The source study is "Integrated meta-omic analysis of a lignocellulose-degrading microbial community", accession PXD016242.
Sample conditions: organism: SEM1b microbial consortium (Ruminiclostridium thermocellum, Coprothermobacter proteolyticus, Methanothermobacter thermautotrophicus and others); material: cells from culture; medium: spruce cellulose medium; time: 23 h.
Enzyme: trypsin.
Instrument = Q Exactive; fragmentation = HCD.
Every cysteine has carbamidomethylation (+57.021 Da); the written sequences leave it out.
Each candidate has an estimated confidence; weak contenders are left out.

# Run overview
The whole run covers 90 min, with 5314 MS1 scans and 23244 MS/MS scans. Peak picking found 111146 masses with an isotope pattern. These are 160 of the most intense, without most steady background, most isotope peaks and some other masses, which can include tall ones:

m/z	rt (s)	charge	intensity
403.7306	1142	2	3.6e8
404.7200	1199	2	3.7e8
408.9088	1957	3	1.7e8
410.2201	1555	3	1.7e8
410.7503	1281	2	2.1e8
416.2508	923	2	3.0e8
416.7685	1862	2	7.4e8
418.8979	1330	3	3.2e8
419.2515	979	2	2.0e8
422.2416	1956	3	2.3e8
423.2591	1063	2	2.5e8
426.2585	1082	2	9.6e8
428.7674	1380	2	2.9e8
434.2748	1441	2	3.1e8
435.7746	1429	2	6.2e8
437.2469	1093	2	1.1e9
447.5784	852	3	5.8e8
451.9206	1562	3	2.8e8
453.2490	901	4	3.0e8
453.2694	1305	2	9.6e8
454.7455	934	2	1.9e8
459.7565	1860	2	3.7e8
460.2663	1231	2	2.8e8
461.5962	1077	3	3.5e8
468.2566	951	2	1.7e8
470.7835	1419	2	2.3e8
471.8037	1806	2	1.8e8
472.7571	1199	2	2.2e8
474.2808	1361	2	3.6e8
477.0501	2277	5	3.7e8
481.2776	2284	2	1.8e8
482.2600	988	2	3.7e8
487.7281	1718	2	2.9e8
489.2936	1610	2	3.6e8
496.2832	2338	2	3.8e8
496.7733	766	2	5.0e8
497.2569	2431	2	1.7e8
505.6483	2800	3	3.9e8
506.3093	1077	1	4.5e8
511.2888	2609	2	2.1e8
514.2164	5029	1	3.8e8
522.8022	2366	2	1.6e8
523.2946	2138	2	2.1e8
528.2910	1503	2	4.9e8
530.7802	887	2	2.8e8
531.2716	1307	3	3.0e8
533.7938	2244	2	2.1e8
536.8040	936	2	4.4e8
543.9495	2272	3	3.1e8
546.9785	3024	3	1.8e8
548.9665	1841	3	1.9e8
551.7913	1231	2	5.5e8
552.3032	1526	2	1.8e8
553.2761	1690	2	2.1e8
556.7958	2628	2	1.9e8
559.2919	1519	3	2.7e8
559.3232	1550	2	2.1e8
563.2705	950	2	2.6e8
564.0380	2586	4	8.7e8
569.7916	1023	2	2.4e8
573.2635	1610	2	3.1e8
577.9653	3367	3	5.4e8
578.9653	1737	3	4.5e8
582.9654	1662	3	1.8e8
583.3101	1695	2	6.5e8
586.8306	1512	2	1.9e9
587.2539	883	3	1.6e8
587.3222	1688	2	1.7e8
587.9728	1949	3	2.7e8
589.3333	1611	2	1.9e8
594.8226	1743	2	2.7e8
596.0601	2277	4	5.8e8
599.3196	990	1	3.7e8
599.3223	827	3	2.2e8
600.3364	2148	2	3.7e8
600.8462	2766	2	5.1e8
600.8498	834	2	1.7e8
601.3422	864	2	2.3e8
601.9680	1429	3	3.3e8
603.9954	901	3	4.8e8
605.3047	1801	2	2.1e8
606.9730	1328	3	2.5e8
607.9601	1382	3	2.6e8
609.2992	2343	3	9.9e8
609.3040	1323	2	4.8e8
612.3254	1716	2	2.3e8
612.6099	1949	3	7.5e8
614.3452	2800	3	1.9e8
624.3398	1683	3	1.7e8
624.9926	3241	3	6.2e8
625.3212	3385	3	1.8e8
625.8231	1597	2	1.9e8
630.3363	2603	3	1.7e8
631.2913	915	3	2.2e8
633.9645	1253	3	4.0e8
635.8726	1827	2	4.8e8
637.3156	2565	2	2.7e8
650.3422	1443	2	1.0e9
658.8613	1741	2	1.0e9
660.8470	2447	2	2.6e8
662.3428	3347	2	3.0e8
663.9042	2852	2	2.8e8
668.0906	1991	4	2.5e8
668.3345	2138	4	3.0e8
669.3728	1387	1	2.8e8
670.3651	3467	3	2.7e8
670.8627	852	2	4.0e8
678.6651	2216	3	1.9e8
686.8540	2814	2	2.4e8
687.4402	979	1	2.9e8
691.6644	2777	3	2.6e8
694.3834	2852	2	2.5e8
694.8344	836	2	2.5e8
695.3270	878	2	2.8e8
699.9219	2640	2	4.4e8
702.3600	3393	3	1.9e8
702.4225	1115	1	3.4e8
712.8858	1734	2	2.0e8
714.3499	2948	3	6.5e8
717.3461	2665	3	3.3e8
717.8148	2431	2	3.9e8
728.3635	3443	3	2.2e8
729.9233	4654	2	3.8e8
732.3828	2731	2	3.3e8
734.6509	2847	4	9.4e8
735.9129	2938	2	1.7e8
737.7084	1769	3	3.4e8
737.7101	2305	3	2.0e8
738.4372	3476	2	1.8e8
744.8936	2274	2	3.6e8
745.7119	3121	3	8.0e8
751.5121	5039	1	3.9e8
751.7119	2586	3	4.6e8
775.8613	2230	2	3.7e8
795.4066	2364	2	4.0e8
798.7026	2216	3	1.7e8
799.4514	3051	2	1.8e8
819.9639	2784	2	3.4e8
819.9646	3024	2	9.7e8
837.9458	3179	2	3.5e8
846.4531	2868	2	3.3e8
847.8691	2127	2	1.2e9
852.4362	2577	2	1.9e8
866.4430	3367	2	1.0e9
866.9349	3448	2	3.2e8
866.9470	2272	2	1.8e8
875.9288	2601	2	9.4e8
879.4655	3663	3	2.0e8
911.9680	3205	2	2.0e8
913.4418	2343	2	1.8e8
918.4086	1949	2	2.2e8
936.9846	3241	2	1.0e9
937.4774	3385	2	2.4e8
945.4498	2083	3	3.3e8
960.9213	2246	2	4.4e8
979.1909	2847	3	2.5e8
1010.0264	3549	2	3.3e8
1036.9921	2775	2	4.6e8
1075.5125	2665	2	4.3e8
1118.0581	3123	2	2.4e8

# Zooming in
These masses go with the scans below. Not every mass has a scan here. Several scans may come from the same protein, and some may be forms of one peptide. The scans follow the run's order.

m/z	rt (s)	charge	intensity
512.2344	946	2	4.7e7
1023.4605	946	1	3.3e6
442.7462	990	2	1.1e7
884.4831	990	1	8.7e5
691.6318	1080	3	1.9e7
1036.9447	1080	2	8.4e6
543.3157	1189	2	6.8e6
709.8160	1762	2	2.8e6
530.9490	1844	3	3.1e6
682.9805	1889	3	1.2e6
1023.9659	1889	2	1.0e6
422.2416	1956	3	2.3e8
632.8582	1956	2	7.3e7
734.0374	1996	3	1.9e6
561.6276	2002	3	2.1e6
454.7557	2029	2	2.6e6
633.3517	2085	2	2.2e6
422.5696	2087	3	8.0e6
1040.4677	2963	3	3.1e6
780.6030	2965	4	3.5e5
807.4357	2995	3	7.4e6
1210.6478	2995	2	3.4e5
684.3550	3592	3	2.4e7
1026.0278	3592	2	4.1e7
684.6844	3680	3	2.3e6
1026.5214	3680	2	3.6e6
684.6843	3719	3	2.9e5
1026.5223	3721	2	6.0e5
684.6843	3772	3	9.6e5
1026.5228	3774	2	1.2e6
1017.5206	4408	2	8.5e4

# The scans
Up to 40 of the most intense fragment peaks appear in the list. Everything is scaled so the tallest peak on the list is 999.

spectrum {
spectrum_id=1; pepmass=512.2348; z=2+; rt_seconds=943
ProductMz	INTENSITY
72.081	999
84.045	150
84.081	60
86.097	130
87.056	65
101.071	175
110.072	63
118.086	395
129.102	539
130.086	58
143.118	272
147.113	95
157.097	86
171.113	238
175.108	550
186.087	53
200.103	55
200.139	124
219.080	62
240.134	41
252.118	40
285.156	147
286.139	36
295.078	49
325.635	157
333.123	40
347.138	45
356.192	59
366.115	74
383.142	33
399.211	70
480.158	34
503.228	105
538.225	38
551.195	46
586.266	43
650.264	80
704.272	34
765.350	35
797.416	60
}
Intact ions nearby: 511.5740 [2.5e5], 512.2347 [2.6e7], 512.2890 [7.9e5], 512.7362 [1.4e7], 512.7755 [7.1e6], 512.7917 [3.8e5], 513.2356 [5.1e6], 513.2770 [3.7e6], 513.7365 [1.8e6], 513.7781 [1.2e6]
Matched peaks:
- Imm-V, 72.081
- y2, 175.108
- y1, 118.086
- a2, 143.118
- b2, 171.113
- Imm-Q, 101.071
- Imm-Q-NH3, 84.045
- b3, 285.156
- b5, 503.228
- y2-H2O, 157.097
- b6, 650.264
- internal AM(+15.99)M(+15.99), 366.115
- Imm-N, 87.056
- internal AM(+15.99), 219.080
- b4, 356.192
- internal AQ, 200.103
- internal AN, 186.087
- internal M(+15.99)M(+15.99), 295.078
- internal M(+15.99)AQ, 347.138
- b6-CH4SO, 586.266
- internal NAM(+15.99), 333.123
- y3-NH3, 286.139
- internal NAM(+15.99)M(+15.99), 480.158
- b7-NH3, 704.272
Candidates, best first:
* VANAM(+15.99)M(+15.99)AQGV (0.99)

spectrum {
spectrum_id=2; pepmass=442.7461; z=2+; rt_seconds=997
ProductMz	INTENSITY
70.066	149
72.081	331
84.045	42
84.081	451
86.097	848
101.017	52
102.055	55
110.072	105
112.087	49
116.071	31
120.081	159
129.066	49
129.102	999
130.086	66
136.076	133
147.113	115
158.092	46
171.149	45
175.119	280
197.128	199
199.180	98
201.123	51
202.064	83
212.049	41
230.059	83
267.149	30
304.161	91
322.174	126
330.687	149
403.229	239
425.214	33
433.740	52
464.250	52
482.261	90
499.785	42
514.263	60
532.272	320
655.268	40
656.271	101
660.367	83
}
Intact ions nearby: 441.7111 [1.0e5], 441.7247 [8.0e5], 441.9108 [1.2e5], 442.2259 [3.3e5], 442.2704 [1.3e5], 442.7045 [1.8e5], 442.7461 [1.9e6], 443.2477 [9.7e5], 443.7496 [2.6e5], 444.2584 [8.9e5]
Matched peaks:
- Imm-L/I, 86.097
- Imm-K-NH3, 84.081
- Imm-V, 72.081
- y4, 532.272
- y1, 175.119
- y3, 403.229
- a2, 197.128
- y5^2+, 330.687
- y5-NH3^2+, 322.174
- y2, 304.161
- b4, 482.261
- y5, 660.367
- y4-H2O, 514.263
- Imm-E, 102.055
- b4-H2O, 464.250
- parent-H2O^2+, 433.740
- Imm-R-NH3, 112.087
- y1-NH3, 158.092
- a1, 84.045
Candidates, best first:
* (-17.03)-QIKEVER (0.99)

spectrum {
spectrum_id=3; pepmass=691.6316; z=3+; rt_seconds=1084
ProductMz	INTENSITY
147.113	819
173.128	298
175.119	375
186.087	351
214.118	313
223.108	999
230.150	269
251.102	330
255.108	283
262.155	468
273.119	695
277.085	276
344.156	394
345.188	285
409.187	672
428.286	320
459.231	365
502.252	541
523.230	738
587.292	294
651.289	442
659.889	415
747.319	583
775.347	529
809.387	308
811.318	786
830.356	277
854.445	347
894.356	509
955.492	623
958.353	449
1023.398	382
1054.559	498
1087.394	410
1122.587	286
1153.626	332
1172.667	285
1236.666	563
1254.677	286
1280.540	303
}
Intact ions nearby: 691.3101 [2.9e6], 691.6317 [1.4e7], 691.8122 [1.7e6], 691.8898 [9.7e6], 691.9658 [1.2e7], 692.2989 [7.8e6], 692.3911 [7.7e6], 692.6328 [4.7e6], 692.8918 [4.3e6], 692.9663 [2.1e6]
Matched peaks:
- y6, 811.318
- y4, 523.230
- b3, 273.119
- y3, 409.187
- y6-CH4SO, 747.319
- y7-CH4SO, 894.356
- y7, 958.353
- y5, 651.289
- y8, 1087.394
- b4, 344.156
- y8-CH4SO, 1023.398
- y1, 175.119
- y4-CH4SO, 459.231
- internal AGG, 186.087
- internal GGV, 214.118
- y11-CH4SO, 1280.540
- y5-CH4SO, 587.292
- y3-CH4SO, 345.188
- b3-H2O, 255.108
Candidates, best first:
* ASNAGGVATSGLEM(+15.99)CQNSM(+15.99)R (0.90)

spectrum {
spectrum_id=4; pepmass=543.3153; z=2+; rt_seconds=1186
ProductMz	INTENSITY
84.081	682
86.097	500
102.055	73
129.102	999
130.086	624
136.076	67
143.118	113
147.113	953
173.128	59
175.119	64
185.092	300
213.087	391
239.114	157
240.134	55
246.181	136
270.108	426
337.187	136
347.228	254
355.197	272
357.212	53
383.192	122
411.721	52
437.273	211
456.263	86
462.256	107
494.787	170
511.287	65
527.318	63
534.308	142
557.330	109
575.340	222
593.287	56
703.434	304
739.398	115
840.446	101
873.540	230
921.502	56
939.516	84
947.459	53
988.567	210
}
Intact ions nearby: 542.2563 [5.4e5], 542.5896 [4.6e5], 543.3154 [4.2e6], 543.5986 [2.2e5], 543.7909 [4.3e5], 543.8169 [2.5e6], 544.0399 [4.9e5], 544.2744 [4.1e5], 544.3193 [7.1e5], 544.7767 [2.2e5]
Matched peaks:
- y1-H2O, 129.102
- y1, 147.113
- Imm-K-NH3, 84.081
- y1-NH3, 130.086
- Imm-L/I, 86.097
- b3, 270.108
- b2, 213.087
- y6, 703.434
- a2, 185.092
- a4, 355.197
- y3, 347.228
- y8, 873.540
- y5, 575.340
- y8^2+, 437.273
- y9, 988.567
- y9^2+, 494.787
- parent-H2O^2+, 534.308
- y2, 246.181
- b4, 383.192
- b7, 739.398
- y5-H2O, 557.330
- y4, 462.256
- b8, 840.446
- b9, 939.516
- b5, 511.287
- b9-H2O, 921.502
- internal KLD, 357.212
- b8-H2O^2+, 411.721
Candidates, best first:
* PDGIKLDTVK (0.99)

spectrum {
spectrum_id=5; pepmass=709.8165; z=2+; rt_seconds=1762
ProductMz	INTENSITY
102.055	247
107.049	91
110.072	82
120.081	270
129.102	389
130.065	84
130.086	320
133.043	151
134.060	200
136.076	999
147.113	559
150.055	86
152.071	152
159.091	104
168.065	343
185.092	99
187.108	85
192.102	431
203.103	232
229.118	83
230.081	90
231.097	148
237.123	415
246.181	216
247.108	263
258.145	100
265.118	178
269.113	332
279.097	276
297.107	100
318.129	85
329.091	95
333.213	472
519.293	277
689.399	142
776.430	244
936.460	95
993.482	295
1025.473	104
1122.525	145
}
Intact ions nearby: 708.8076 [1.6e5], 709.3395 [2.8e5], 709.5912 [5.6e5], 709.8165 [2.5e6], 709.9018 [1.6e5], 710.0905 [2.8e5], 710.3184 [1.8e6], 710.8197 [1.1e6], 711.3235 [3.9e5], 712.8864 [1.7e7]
Matched peaks: nothing assigned
Candidates, best first: unidentified

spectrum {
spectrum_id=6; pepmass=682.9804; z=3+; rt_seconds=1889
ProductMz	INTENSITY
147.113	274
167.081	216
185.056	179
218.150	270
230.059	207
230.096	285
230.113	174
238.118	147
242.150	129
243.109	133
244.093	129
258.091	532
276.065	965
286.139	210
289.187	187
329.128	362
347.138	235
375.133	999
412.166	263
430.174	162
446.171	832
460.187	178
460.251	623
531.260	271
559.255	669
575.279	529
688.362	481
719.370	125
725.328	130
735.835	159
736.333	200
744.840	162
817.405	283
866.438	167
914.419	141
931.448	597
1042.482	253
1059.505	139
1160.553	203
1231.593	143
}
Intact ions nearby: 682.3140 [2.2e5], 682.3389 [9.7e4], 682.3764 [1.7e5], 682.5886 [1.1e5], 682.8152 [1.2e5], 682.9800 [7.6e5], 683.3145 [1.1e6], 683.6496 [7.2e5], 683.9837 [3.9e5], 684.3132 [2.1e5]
Matched peaks:
- b3, 375.133
- b2, 276.065
- b4, 446.171
- b5, 559.255
- y5, 460.251
- y9, 931.448
- internal PC, 258.091
- y6, 575.279
- y7, 688.362
- internal PCA, 329.128
- internal PC-CO, 230.096
- y8, 817.405
- y1, 147.113
- a5, 531.260
- y2, 218.150
- y10-NH3, 1042.482
- a3, 347.138
- internal DVA, 286.139
- y11, 1160.553
- y14-NH3^2+, 736.333
- y3, 289.187
- internal TQ, 230.113
- y14^2+, 744.840
- internal PCAT, 430.174
- y14-H2O^2+, 735.835
- y12, 1231.593
- y9-NH3, 914.419
- y10, 1059.505
- internal QN, 243.109
- internal NE, 244.093
Candidates, best first:
* CDVALPCATQNELDGNAAK (0.99)

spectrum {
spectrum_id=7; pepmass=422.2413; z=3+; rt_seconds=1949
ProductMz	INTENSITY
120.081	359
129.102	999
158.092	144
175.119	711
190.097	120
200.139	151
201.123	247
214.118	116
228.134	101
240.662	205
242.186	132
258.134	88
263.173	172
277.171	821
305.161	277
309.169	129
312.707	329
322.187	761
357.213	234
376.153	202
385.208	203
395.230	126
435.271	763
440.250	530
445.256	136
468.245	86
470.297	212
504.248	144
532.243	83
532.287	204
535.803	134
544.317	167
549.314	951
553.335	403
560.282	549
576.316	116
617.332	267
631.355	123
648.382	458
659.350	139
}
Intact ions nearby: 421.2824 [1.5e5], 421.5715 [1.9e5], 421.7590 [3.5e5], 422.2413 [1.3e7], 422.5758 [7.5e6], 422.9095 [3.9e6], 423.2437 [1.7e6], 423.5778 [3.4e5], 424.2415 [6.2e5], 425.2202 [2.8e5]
Matched peaks:
- y4, 549.314
- y3, 435.271
- y2, 322.187
- y1, 175.119
- y5, 648.382
- b5-CH4SO, 553.335
- Imm-F, 120.081
- y2-NH3, 305.161
- b5, 617.332
- b3, 357.213
- b4, 470.297
- y4-NH3, 532.287
- internal DIM(+15.99), 376.153
- y9-CH4SO^2+, 544.317
- internal NI-CO, 200.139
- internal KDIM(+15.99), 504.248
- y1-NH3, 158.092
- b2, 242.186
- b5^2+, 309.169
- y5-NH3, 631.355
- y9^2+, 576.316
- internal VN, 214.118
- internal NI, 228.134
Candidates, best first:
* LKDIM(+15.99)VNIFR (0.99)

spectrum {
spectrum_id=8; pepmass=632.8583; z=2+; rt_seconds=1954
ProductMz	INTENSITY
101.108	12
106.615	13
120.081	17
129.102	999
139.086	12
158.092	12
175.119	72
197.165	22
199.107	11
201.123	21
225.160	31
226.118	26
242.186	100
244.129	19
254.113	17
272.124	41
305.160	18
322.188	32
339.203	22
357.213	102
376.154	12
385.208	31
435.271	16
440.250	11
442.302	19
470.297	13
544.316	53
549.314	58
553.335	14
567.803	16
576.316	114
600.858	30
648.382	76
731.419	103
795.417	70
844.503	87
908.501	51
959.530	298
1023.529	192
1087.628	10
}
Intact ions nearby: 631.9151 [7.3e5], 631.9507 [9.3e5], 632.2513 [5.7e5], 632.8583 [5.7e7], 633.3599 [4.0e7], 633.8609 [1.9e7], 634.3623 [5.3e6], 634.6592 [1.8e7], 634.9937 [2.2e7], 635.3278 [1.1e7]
The same neutral mass as scan 7, at another charge and at about the same time. Shared peaks include that scan's b3, b4, y1, y2, y3, y4, y5 and y9^2+.
Matched peaks:
- y8-CH4SO, 959.530
- y8, 1023.529
- y9^2+, 576.316
- y6-CH4SO, 731.419
- b3, 357.213
- b2, 242.186
- y7-CH4SO, 844.503
- y5, 648.382
- y1, 175.119
- y6, 795.417
- y4, 549.314
- y9-CH4SO^2+, 544.316
- y7, 908.501
- y2, 322.188
- b2-NH3, 225.160
- parent-CH4SO^2+, 600.858
- b3-H2O, 339.203
- a4, 442.302
- y2-NH3, 305.160
- Imm-F, 120.081
- y3, 435.271
- y9-NH3^2+, 567.803
- b5-CH4SO, 553.335
- b4, 470.297
- Imm-K, 101.108
- y1-NH3, 158.092
- internal DIM(+15.99), 376.154
- y9-CH4SO, 1087.628
Candidates, best first:
* LKDIM(+15.99)VNIFR (0.99)

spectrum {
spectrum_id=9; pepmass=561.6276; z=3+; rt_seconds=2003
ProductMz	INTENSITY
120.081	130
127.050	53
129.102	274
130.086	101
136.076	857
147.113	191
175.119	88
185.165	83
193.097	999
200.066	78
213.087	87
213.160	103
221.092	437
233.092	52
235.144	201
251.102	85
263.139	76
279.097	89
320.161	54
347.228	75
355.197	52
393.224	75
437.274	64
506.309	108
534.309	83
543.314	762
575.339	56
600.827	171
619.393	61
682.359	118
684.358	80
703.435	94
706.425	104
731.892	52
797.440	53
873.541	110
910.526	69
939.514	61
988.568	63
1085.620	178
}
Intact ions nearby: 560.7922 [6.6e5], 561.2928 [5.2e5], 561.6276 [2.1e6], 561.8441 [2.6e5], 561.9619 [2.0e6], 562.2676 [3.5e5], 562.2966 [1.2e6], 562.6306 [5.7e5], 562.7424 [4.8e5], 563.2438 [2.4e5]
Compared with scan 4, this peptide measures about 597.24 Da heavier. Shared peaks include that scan's y1, y3, y5, y6, y8, y8^2+ and y9.
Matched peaks:
- a2, 193.097
- Imm-Y, 136.076
- y10^2+, 543.314
- b2, 221.092
- y1-H2O, 129.102
- internal YV-CO, 235.144
- y1, 147.113
- y10, 1085.620
- y11^2+, 600.827
- y12^2+, 682.359
- y8, 873.541
- y1-NH3, 130.086
- y6, 703.435
- internal YD, 279.097
- internal DP, 213.087
- internal YD-CO, 251.102
- y10-H2O^2+, 534.309
- internal YV, 263.139
- y3, 347.228
- y8^2+, 437.274
- y9, 988.568
- y5, 575.339
- b3, 320.161
- y13^2+, 731.892
Candidates, best first:
* GYVYDPDGIKLDTVK (0.99)

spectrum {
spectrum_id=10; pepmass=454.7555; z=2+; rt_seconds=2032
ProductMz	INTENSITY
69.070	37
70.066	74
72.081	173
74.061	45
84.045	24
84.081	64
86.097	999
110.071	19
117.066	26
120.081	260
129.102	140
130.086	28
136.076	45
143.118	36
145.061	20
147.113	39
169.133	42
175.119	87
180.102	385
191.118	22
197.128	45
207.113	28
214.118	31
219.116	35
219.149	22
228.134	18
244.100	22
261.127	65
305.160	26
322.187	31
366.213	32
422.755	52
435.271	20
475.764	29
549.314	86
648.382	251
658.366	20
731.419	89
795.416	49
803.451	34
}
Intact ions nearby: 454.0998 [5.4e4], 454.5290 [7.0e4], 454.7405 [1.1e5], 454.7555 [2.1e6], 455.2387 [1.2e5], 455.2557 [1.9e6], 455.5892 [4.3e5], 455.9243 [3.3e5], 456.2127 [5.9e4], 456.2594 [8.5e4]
Against scan 8, this peptide measures about 356.21 Da lighter. Shared peaks include that scan's y1, y2, y3, y4, y5 and y6.
Matched peaks:
- Imm-L/I, 86.097
- Imm-F, 120.081
- y5, 648.382
- Imm-V, 72.081
- y6-CH4SO, 731.419
- y1, 175.119
- y4, 549.314
- b2, 261.127
- parent-CH4SO^2+, 422.755
- y6, 795.416
- b2-CH4SO, 197.128
- y2, 322.187
- internal VN, 214.118
- y2-NH3, 305.160
- y3, 435.271
- internal NI, 228.134
Candidates, best first:
* IM(+15.99)VNIFR (0.99)

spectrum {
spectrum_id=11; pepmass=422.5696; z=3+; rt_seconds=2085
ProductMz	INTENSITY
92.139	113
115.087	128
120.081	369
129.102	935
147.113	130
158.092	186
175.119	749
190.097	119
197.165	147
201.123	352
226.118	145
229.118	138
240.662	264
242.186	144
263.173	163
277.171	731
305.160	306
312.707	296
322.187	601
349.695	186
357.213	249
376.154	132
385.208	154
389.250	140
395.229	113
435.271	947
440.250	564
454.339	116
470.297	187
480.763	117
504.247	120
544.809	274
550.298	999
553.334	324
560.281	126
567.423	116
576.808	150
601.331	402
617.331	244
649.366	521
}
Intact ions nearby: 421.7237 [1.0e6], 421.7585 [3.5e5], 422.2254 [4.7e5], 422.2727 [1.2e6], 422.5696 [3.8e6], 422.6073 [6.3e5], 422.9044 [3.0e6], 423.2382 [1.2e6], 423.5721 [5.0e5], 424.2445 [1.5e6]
Relative to scan 7, the neutral mass is about 0.98 Da heavier. Shared peaks include that scan's b2, b3, b4, b5, y1, y2 and y3. Shifted by that mass, divided by the ion's charge: scan 7's y4 to 550.298, y5 to 649.366, y9^2+ to 576.808.
Matched peaks:
- y4, 550.298
- y3, 435.271
- y1, 175.119
- y2, 322.187
- y5, 649.366
- Imm-F, 120.081
- internal DI-CO, 201.123
- b5-CH4SO, 553.334
- y2-NH3, 305.160
- y9-CH4SO^2+, 544.809
- b3, 357.213
- b5, 617.331
- b4, 470.297
- b6-H2O^2+, 349.695
- y1-NH3, 158.092
- y9^2+, 576.808
- b2, 242.186
- internal DI, 229.118
- internal DIM(+15.99), 376.154
- y8-NH3^2+, 504.247
Candidates, best first:
* LKDIM(+15.99)VN(+0.98)IFR (0.99)

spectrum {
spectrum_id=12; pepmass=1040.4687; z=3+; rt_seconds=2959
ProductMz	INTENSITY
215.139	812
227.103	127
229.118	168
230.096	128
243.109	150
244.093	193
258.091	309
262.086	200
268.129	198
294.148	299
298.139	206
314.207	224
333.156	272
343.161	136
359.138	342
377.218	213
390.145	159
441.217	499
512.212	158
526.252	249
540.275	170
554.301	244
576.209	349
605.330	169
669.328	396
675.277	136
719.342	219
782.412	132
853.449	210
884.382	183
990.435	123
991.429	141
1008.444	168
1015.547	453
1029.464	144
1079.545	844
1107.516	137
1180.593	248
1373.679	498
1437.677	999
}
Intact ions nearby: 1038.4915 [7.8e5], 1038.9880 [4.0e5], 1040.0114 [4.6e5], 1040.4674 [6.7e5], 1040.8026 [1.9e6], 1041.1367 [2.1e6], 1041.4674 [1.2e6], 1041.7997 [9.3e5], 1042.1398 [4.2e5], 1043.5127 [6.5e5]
Matched peaks:
- y12, 1437.677
- y9, 1079.545
- b2, 215.139
- y3, 441.217
- y12-CH4SO, 1373.679
- y9-CH4SO, 1015.547
- y5, 669.328
- internal NM(+15.99)P, 359.138
- internal PC, 258.091
- y2, 294.148
- internal PEAID, 526.252
- y10, 1180.593
- y4, 554.301
- b3, 314.207
- y12^2+, 719.342
- y3-CH4SO, 377.218
- y7, 853.449
- internal PEA, 298.139
- internal NM(+15.99), 262.086
- internal EN, 244.093
- y9^2+, 540.275
- y5-CH4SO, 605.330
- b9, 1008.444
- internal VE, 229.118
- internal GANM(+15.99), 390.145
- internal GAN, 243.109
- b9-NH3, 991.429
- b10, 1107.516
- internal VEN, 343.161
- y6, 782.412
- internal PC-CO, 230.096
- internal PE, 227.103
- b9-H2O, 990.435
Candidates, best first:
* TLVENGCYAVGEGANM(+15.99)PCTPEAIDIFM(+15.99)K (0.90)

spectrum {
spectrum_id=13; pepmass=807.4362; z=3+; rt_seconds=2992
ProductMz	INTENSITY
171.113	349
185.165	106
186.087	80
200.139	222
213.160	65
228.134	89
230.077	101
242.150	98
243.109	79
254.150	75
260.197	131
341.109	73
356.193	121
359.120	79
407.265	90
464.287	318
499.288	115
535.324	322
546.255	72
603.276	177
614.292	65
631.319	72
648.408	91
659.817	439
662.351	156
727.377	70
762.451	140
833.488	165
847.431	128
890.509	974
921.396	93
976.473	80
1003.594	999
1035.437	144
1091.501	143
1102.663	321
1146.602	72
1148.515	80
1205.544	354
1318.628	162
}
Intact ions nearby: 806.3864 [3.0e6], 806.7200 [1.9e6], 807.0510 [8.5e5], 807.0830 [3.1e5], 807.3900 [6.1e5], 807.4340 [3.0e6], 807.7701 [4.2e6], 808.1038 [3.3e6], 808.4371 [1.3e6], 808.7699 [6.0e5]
Matched peaks:
- y10, 1003.594
- y9, 890.509
- b12^2+, 659.817
- b11, 1205.544
- b2, 171.113
- y5, 535.324
- y11, 1102.663
- y4, 464.287
- internal AK, 200.139
- b11^2+, 603.276
- y8, 833.488
- b12, 1318.628
- b6, 662.351
- b10, 1091.501
- y7, 762.451
- y2, 260.197
- b8, 847.431
- internal LGAN, 356.193
- b5, 499.288
- internal LV-CO, 185.165
- internal DN, 230.077
- b3, 242.150
- y6, 648.408
- y3, 407.265
- internal NL, 228.134
- b9, 976.473
- internal GQ, 186.087
- internal GAN, 243.109
- internal EDN, 359.120
- internal EDN-H2O, 341.109
- b10^2+, 546.255
- internal LV, 213.160
Candidates, best first:
* AVAKEYGQEDNLVLGANIAGFLK (0.99)

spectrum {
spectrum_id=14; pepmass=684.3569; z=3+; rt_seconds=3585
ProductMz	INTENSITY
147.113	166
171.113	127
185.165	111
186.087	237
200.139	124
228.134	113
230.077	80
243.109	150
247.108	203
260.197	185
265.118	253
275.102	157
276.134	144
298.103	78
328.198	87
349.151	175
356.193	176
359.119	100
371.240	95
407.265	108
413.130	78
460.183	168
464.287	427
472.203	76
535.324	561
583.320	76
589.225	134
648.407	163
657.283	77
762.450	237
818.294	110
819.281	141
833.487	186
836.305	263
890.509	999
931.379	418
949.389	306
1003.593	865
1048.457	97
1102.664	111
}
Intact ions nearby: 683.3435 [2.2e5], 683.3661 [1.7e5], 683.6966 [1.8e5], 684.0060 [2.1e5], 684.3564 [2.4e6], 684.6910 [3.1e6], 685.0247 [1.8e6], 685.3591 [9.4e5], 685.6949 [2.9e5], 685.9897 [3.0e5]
Relative to scan 13, this peptide measures about 369.24 Da lighter. Shared peaks include scan 13's y4, y5, y6, y7, y8, y9, y10 and y11. Moved by the same mass: scan 13's b11 to 836.305 (b7 here), b12 to 949.389 (b8 here).
Matched peaks:
- y9, 890.509
- y10, 1003.593
- y5, 535.324
- y4, 464.287
- b8-H2O, 931.379
- b8, 949.389
- b7, 836.305
- a2, 265.118
- y7, 762.450
- internal GQ, 186.087
- y8, 833.487
- y2, 260.197
- internal LGAN, 356.193
- internal YGQ, 349.151
- b4-H2O, 460.183
- y1, 147.113
- y6, 648.407
- b2-H2O, 275.102
- internal GAN, 243.109
- internal AGF, 276.134
- b7-NH3, 819.281
- b5-H2O, 589.225
- internal LG, 171.113
- internal NL-CO, 200.139
- internal NL, 228.134
- y11, 1102.664
- b7-H2O, 818.294
- y3, 407.265
- internal EDN, 359.119
- b9, 1048.457
- internal DN, 230.077
- internal EDNL, 472.203
Candidates, best first:
* EYGQEDNLVLGANIAGFLK (0.99)

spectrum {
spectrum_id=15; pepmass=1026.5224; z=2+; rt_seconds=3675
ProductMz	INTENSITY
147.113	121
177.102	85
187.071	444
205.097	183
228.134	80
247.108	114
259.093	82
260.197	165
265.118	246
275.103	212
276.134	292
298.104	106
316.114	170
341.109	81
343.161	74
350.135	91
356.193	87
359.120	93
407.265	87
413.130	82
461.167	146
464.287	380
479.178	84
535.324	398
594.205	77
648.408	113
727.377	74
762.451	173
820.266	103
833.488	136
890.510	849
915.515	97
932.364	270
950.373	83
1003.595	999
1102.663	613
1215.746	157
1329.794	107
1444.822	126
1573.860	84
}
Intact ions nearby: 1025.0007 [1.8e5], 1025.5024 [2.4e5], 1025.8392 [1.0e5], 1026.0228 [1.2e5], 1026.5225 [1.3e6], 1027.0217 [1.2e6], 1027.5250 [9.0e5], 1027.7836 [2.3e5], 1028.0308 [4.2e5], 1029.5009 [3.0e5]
Relative to scan 14, this peptide measures about 0.98 Da heavier. Shared peaks include scan 14's y4, y5, y6, y7, y8, y9, y10 and y11. Shifted by that mass: scan 14's b8 to 950.373.
Matched peaks:
- y10, 1003.595
- y9, 890.510
- y11, 1102.663
- internal GQ(+0.98), 187.071
- y5, 535.324
- y4, 464.287
- internal AGF, 276.134
- b8-H2O, 932.364
- a2, 265.118
- b2-H2O, 275.103
- internal GF, 205.097
- y7, 762.451
- internal GQ(+0.98)E, 316.114
- y2, 260.197
- y12, 1215.746
- b4-H2O, 461.167
- y8, 833.488
- y14, 1444.822
- y1, 147.113
- y6, 648.408
- y13, 1329.794
- internal GQ(+0.98)E-H2O, 298.104
- b7-NH3, 820.266
- internal EDN, 359.120
- b3, 350.135
- internal LGAN, 356.193
- y3, 407.265
- internal GF-CO, 177.102
- y15, 1573.860
- b4, 479.178
- b8, 950.373
- internal Q(+0.98)E, 259.093
- internal EDN-H2O, 341.109
- internal NL, 228.134
- internal DNL, 343.161
Candidates, best first:
* EYGQ(+0.98)EDNLVLGANIAGFLK (0.99)

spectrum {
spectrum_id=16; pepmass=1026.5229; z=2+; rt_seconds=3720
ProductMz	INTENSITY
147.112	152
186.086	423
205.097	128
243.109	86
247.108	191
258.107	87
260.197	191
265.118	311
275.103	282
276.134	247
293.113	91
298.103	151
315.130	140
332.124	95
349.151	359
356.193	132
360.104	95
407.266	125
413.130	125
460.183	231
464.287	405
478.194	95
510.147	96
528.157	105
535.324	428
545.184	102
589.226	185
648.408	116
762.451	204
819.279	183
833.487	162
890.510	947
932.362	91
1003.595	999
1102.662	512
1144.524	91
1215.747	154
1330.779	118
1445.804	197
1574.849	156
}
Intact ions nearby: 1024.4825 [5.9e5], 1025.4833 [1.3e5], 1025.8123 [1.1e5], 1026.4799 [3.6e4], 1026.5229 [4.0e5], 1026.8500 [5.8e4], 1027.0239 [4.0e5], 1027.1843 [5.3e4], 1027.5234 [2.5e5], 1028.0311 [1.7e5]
The same precursor as scan 15. A modification may sit on another residue here, which would move the fragments between the two sites. Shared peaks include that scan's y5, y6, y7, y8, y9, y10, y11 and y12.
Matched peaks:
- y10, 1003.595
- y9, 890.510
- y11, 1102.662
- y5, 535.324
- internal GQ, 186.086
- y4, 464.287
- internal YGQ, 349.151
- a2, 265.118
- b2-H2O, 275.103
- internal AGF, 276.134
- b4-H2O, 460.183
- y7, 762.451
- y14, 1445.804
- y2, 260.197
- b5-H2O, 589.226
- b7-H2O, 819.279
- y8, 833.487
- y15, 1574.849
- y12, 1215.747
- y1, 147.112
- internal GQE, 315.130
- internal LGAN, 356.193
- internal GF, 205.097
- y3, 407.266
- y13, 1330.779
- y6, 648.408
- internal EDN(+0.98), 360.104
- b3-H2O, 332.124
- b4, 478.194
- b10-H2O, 1144.524
- b2, 293.113
- b8-H2O, 932.362
- internal QE, 258.107
- internal GAN, 243.109
Candidates, best first:
* EYGQEDN(+0.98)LVLGANIAGFLK (0.99)

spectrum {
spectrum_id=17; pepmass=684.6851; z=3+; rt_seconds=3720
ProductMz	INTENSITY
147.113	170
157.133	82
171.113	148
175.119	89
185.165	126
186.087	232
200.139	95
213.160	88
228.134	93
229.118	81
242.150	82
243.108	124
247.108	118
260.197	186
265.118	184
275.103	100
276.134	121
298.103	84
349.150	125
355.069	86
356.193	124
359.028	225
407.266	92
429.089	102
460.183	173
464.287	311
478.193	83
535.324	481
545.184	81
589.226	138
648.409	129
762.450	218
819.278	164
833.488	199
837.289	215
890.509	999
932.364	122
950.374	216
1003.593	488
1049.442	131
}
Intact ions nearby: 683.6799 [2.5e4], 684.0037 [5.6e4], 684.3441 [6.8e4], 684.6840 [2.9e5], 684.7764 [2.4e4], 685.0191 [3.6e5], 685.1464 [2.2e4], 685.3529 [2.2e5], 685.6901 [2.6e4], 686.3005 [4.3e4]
Same neutral mass as scan 16, in a different charge state and at about the same time. Shared peaks include scan 16's y3, y4, y5, y6, y7, y8, y9 and y10.
Matched peaks:
- y9, 890.509
- y10, 1003.593
- y5, 535.324
- y4, 464.287
- internal GQ, 186.087
- y7, 762.450
- b8, 950.374
- b7, 837.289
- y8, 833.488
- y2, 260.197
- a2, 265.118
- b4-H2O, 460.183
- y1, 147.113
- b7-H2O, 819.278
- internal LG, 171.113
- b5-H2O, 589.226
- b9, 1049.442
- y6, 648.409
- internal LV-CO, 185.165
- internal YGQ, 349.150
- internal LGAN, 356.193
- internal GAN, 243.108
- b8-H2O, 932.364
- internal AGF, 276.134
- b2-H2O, 275.103
- internal NI-CO, 200.139
- internal NI, 228.134
- y3, 407.266
- internal LV, 213.160
- b4, 478.193
- internal LGA, 242.150
- internal N(+0.98)L, 229.118
Candidates, best first:
* EYGQEDN(+0.98)LVLGANIAGFLK (0.95)

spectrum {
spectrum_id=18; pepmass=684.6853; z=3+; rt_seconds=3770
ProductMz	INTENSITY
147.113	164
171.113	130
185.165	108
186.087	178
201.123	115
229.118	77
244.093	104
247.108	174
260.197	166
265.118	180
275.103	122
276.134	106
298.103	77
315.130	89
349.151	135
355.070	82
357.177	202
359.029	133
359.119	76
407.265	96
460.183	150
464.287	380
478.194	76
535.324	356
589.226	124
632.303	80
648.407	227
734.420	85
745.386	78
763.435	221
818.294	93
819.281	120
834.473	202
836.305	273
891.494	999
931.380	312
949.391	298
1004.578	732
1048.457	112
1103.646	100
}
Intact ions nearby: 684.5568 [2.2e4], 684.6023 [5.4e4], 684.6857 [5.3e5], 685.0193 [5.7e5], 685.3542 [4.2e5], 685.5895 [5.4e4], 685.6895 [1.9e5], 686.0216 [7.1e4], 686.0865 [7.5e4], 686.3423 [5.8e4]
The same precursor as scan 17. A modification may sit on another residue here, which would move the fragments between the two sites. Recurring here: that scan's b4, y1, y2, y3, y4, y5 and y6.
Matched peaks:
- y9, 891.494
- y10, 1004.578
- y4, 464.287
- y5, 535.324
- b8-H2O, 931.380
- b8, 949.391
- b7, 836.305
- y6, 648.407
- y7, 763.435
- y8, 834.473
- internal LGAN(+0.98), 357.177
- a2, 265.118
- internal GQ, 186.087
- y2, 260.197
- y1, 147.113
- b4-H2O, 460.183
- internal YGQ, 349.151
- internal LG, 171.113
- b5-H2O, 589.226
- b2-H2O, 275.103
- b7-NH3, 819.281
- internal N(+0.98)I-CO, 201.123
- b9, 1048.457
- internal AGF, 276.134
- internal GAN(+0.98), 244.093
- y11, 1103.646
- y3, 407.265
- b7-H2O, 818.294
- internal GQE, 315.130
- internal N(+0.98)I, 229.118
- internal EDN, 359.119
- b4, 478.194
Candidates, best first:
* EYGQEDNLVLGAN(+0.98)IAGFLK (0.99)

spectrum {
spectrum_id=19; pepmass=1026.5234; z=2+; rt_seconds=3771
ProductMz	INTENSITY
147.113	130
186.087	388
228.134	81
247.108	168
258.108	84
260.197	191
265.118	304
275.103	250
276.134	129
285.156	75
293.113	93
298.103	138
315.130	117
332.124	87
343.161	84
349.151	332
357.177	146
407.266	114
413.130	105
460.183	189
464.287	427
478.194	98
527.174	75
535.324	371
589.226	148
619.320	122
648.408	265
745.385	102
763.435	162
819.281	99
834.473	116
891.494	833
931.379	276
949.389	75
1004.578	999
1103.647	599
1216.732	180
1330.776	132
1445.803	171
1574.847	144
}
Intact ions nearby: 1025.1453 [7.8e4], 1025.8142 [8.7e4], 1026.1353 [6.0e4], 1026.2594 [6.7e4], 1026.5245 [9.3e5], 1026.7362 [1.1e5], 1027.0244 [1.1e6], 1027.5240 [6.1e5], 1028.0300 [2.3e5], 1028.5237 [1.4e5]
The same precursor as scan 16. A modification may sit on another residue here, which would move the fragments between the two sites. Shared peaks include that scan's y2, y3, y4, y5, y6, y13, y14 and y15.
Matched peaks:
- y10, 1004.578
- y9, 891.494
- y11, 1103.647
- y4, 464.287
- internal GQ, 186.087
- y5, 535.324
- internal YGQ, 349.151
- a2, 265.118
- b8-H2O, 931.379
- y6, 648.408
- b2-H2O, 275.103
- y2, 260.197
- b4-H2O, 460.183
- y12, 1216.732
- y14, 1445.803
- y7, 763.435
- b5-H2O, 589.226
- internal LGAN(+0.98), 357.177
- y15, 1574.847
- y13, 1330.776
- y1, 147.113
- internal AGF, 276.134
- internal GQE, 315.130
- y8, 834.473
- y3, 407.266
- b7-NH3, 819.281
- b4, 478.194
- b2, 293.113
- b3-H2O, 332.124
- internal QE, 258.108
- internal DNL, 343.161
- internal NL, 228.134
- b8, 949.389
Candidates, best first:
* EYGQEDNLVLGAN(+0.98)IAGFLK (0.99)

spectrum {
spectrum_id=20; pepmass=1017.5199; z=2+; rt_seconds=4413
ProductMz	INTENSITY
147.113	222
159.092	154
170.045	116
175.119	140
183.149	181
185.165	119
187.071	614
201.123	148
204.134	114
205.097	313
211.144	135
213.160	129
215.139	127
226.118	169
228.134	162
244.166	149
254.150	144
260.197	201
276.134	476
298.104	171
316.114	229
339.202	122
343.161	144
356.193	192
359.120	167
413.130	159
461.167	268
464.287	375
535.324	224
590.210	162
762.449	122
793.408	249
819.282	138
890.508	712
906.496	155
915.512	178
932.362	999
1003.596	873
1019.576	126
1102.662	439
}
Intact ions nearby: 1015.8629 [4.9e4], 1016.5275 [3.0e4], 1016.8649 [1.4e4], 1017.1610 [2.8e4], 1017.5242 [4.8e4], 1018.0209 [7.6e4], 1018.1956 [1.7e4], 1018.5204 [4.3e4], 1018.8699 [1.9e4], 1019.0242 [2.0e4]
Relative to scan 14, this peptide measures about 17.02 Da lighter. Recurring here: scan 14's y1, y2, y4, y5, y7, y9, y10 and y11. Shifted by that mass: that scan's b7 to 819.282, b8 to 932.362.
Matched peaks:
- b8, 932.362
- y10, 1003.596
- y9, 890.508
- internal AGF, 276.134
- y11, 1102.662
- y4, 464.287
- internal GF, 205.097
- b4, 461.167
- y5, 535.324
- y1, 147.113
- y2, 260.197
- internal LGAN, 356.193
- internal GQ(-17.03)E, 298.104
- internal EDN, 359.120
- internal NL, 228.134
- b5, 590.210
- internal GQ(-17.03)ED, 413.130
- internal DNL, 343.161
- b7, 819.282
- internal LV, 213.160
- y7, 762.449
- internal LV-CO, 185.165
Candidates, best first:
* EYGQ(-17.03)EDNLVLGANIAGFLK (0.50)
* EYGQEDN(-17.03)LVLGANIAGFLK (0.20)

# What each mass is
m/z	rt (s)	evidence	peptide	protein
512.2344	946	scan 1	VANAM(+15.99)M(+15.99)AQGV	Glutamate dehydrogenase (A3DCD3)
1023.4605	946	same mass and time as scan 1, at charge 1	VANAM(+15.99)M(+15.99)AQGV	Glutamate dehydrogenase (A3DCD3)
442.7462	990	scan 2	(-17.03)-QIKEVER	Glutamate dehydrogenase (A3DCD3)
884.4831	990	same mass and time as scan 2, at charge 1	(-17.03)-QIKEVER	Glutamate dehydrogenase (A3DCD3)
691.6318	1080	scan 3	ASNAGGVATSGLEM(+15.99)CQNSM(+15.99)R	Glutamate dehydrogenase (A3DCD3)
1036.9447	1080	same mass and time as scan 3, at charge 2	ASNAGGVATSGLEM(+15.99)CQNSM(+15.99)R	Glutamate dehydrogenase (A3DCD3)
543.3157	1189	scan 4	PDGIKLDTVK	Glutamate dehydrogenase (A3DCD3)
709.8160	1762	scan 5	unlabelled	-
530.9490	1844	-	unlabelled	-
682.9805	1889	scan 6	CDVALPCATQNELDGNAAK	Glutamate dehydrogenase (A3DCD3)
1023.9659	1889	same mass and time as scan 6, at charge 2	CDVALPCATQNELDGNAAK	Glutamate dehydrogenase (A3DCD3)
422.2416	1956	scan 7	LKDIM(+15.99)VNIFR	Glutamate dehydrogenase (A3DCD3)
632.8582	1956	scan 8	LKDIM(+15.99)VNIFR	Glutamate dehydrogenase (A3DCD3)
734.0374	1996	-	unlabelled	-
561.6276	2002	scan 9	GYVYDPDGIKLDTVK	Glutamate dehydrogenase (A3DCD3)
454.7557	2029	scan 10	IM(+15.99)VNIFR	Glutamate dehydrogenase (A3DCD3)
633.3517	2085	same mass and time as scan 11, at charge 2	LKDIM(+15.99)VN(+0.98)IFR	Glutamate dehydrogenase (A3DCD3)
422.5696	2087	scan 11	LKDIM(+15.99)VN(+0.98)IFR	Glutamate dehydrogenase (A3DCD3)
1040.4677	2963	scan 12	TLVENGCYAVGEGANM(+15.99)PCTPEAIDIFM(+15.99)K	Glutamate dehydrogenase (A3DCD3)
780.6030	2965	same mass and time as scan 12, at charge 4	TLVENGCYAVGEGANM(+15.99)PCTPEAIDIFM(+15.99)K	Glutamate dehydrogenase (A3DCD3)
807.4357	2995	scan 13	AVAKEYGQEDNLVLGANIAGFLK	Glutamate dehydrogenase (A3DCD3)
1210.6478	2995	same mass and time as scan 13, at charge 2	AVAKEYGQEDNLVLGANIAGFLK	Glutamate dehydrogenase (A3DCD3)
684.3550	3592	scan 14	EYGQEDNLVLGANIAGFLK	Glutamate dehydrogenase (A3DCD3)
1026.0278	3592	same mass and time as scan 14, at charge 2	EYGQEDNLVLGANIAGFLK	Glutamate dehydrogenase (A3DCD3)
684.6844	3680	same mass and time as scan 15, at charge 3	EYGQ(+0.98)EDNLVLGANIAGFLK	Glutamate dehydrogenase (A3DCD3)
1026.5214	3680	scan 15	EYGQ(+0.98)EDNLVLGANIAGFLK	Glutamate dehydrogenase (A3DCD3)
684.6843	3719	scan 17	EYGQEDN(+0.98)LVLGANIAGFLK	Glutamate dehydrogenase (A3DCD3)
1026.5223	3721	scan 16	EYGQEDN(+0.98)LVLGANIAGFLK	Glutamate dehydrogenase (A3DCD3)
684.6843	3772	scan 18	EYGQEDNLVLGAN(+0.98)IAGFLK	Glutamate dehydrogenase (A3DCD3)
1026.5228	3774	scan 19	EYGQEDNLVLGAN(+0.98)IAGFLK	Glutamate dehydrogenase (A3DCD3)
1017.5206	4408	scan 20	EYGQ(-17.03)EDNLVLGANIAGFLK (uncertain)	Glutamate dehydrogenase (A3DCD3), if the peptide is right

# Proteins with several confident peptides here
- Scans 1, 2, 3, 4, 6, 7, 8, 9, 10, 11, 12, 13, 14, 15, 16, 17, 18 and 19: 11 peptides of Glutamate dehydrogenase (Cthe_0374, A3DCD3, Acetivibrio thermocellus). These scans cover residues 264-285, 312-358, 368-387, 399-408 and 412-444 of its 444 residues. Scan 20 may belong here too.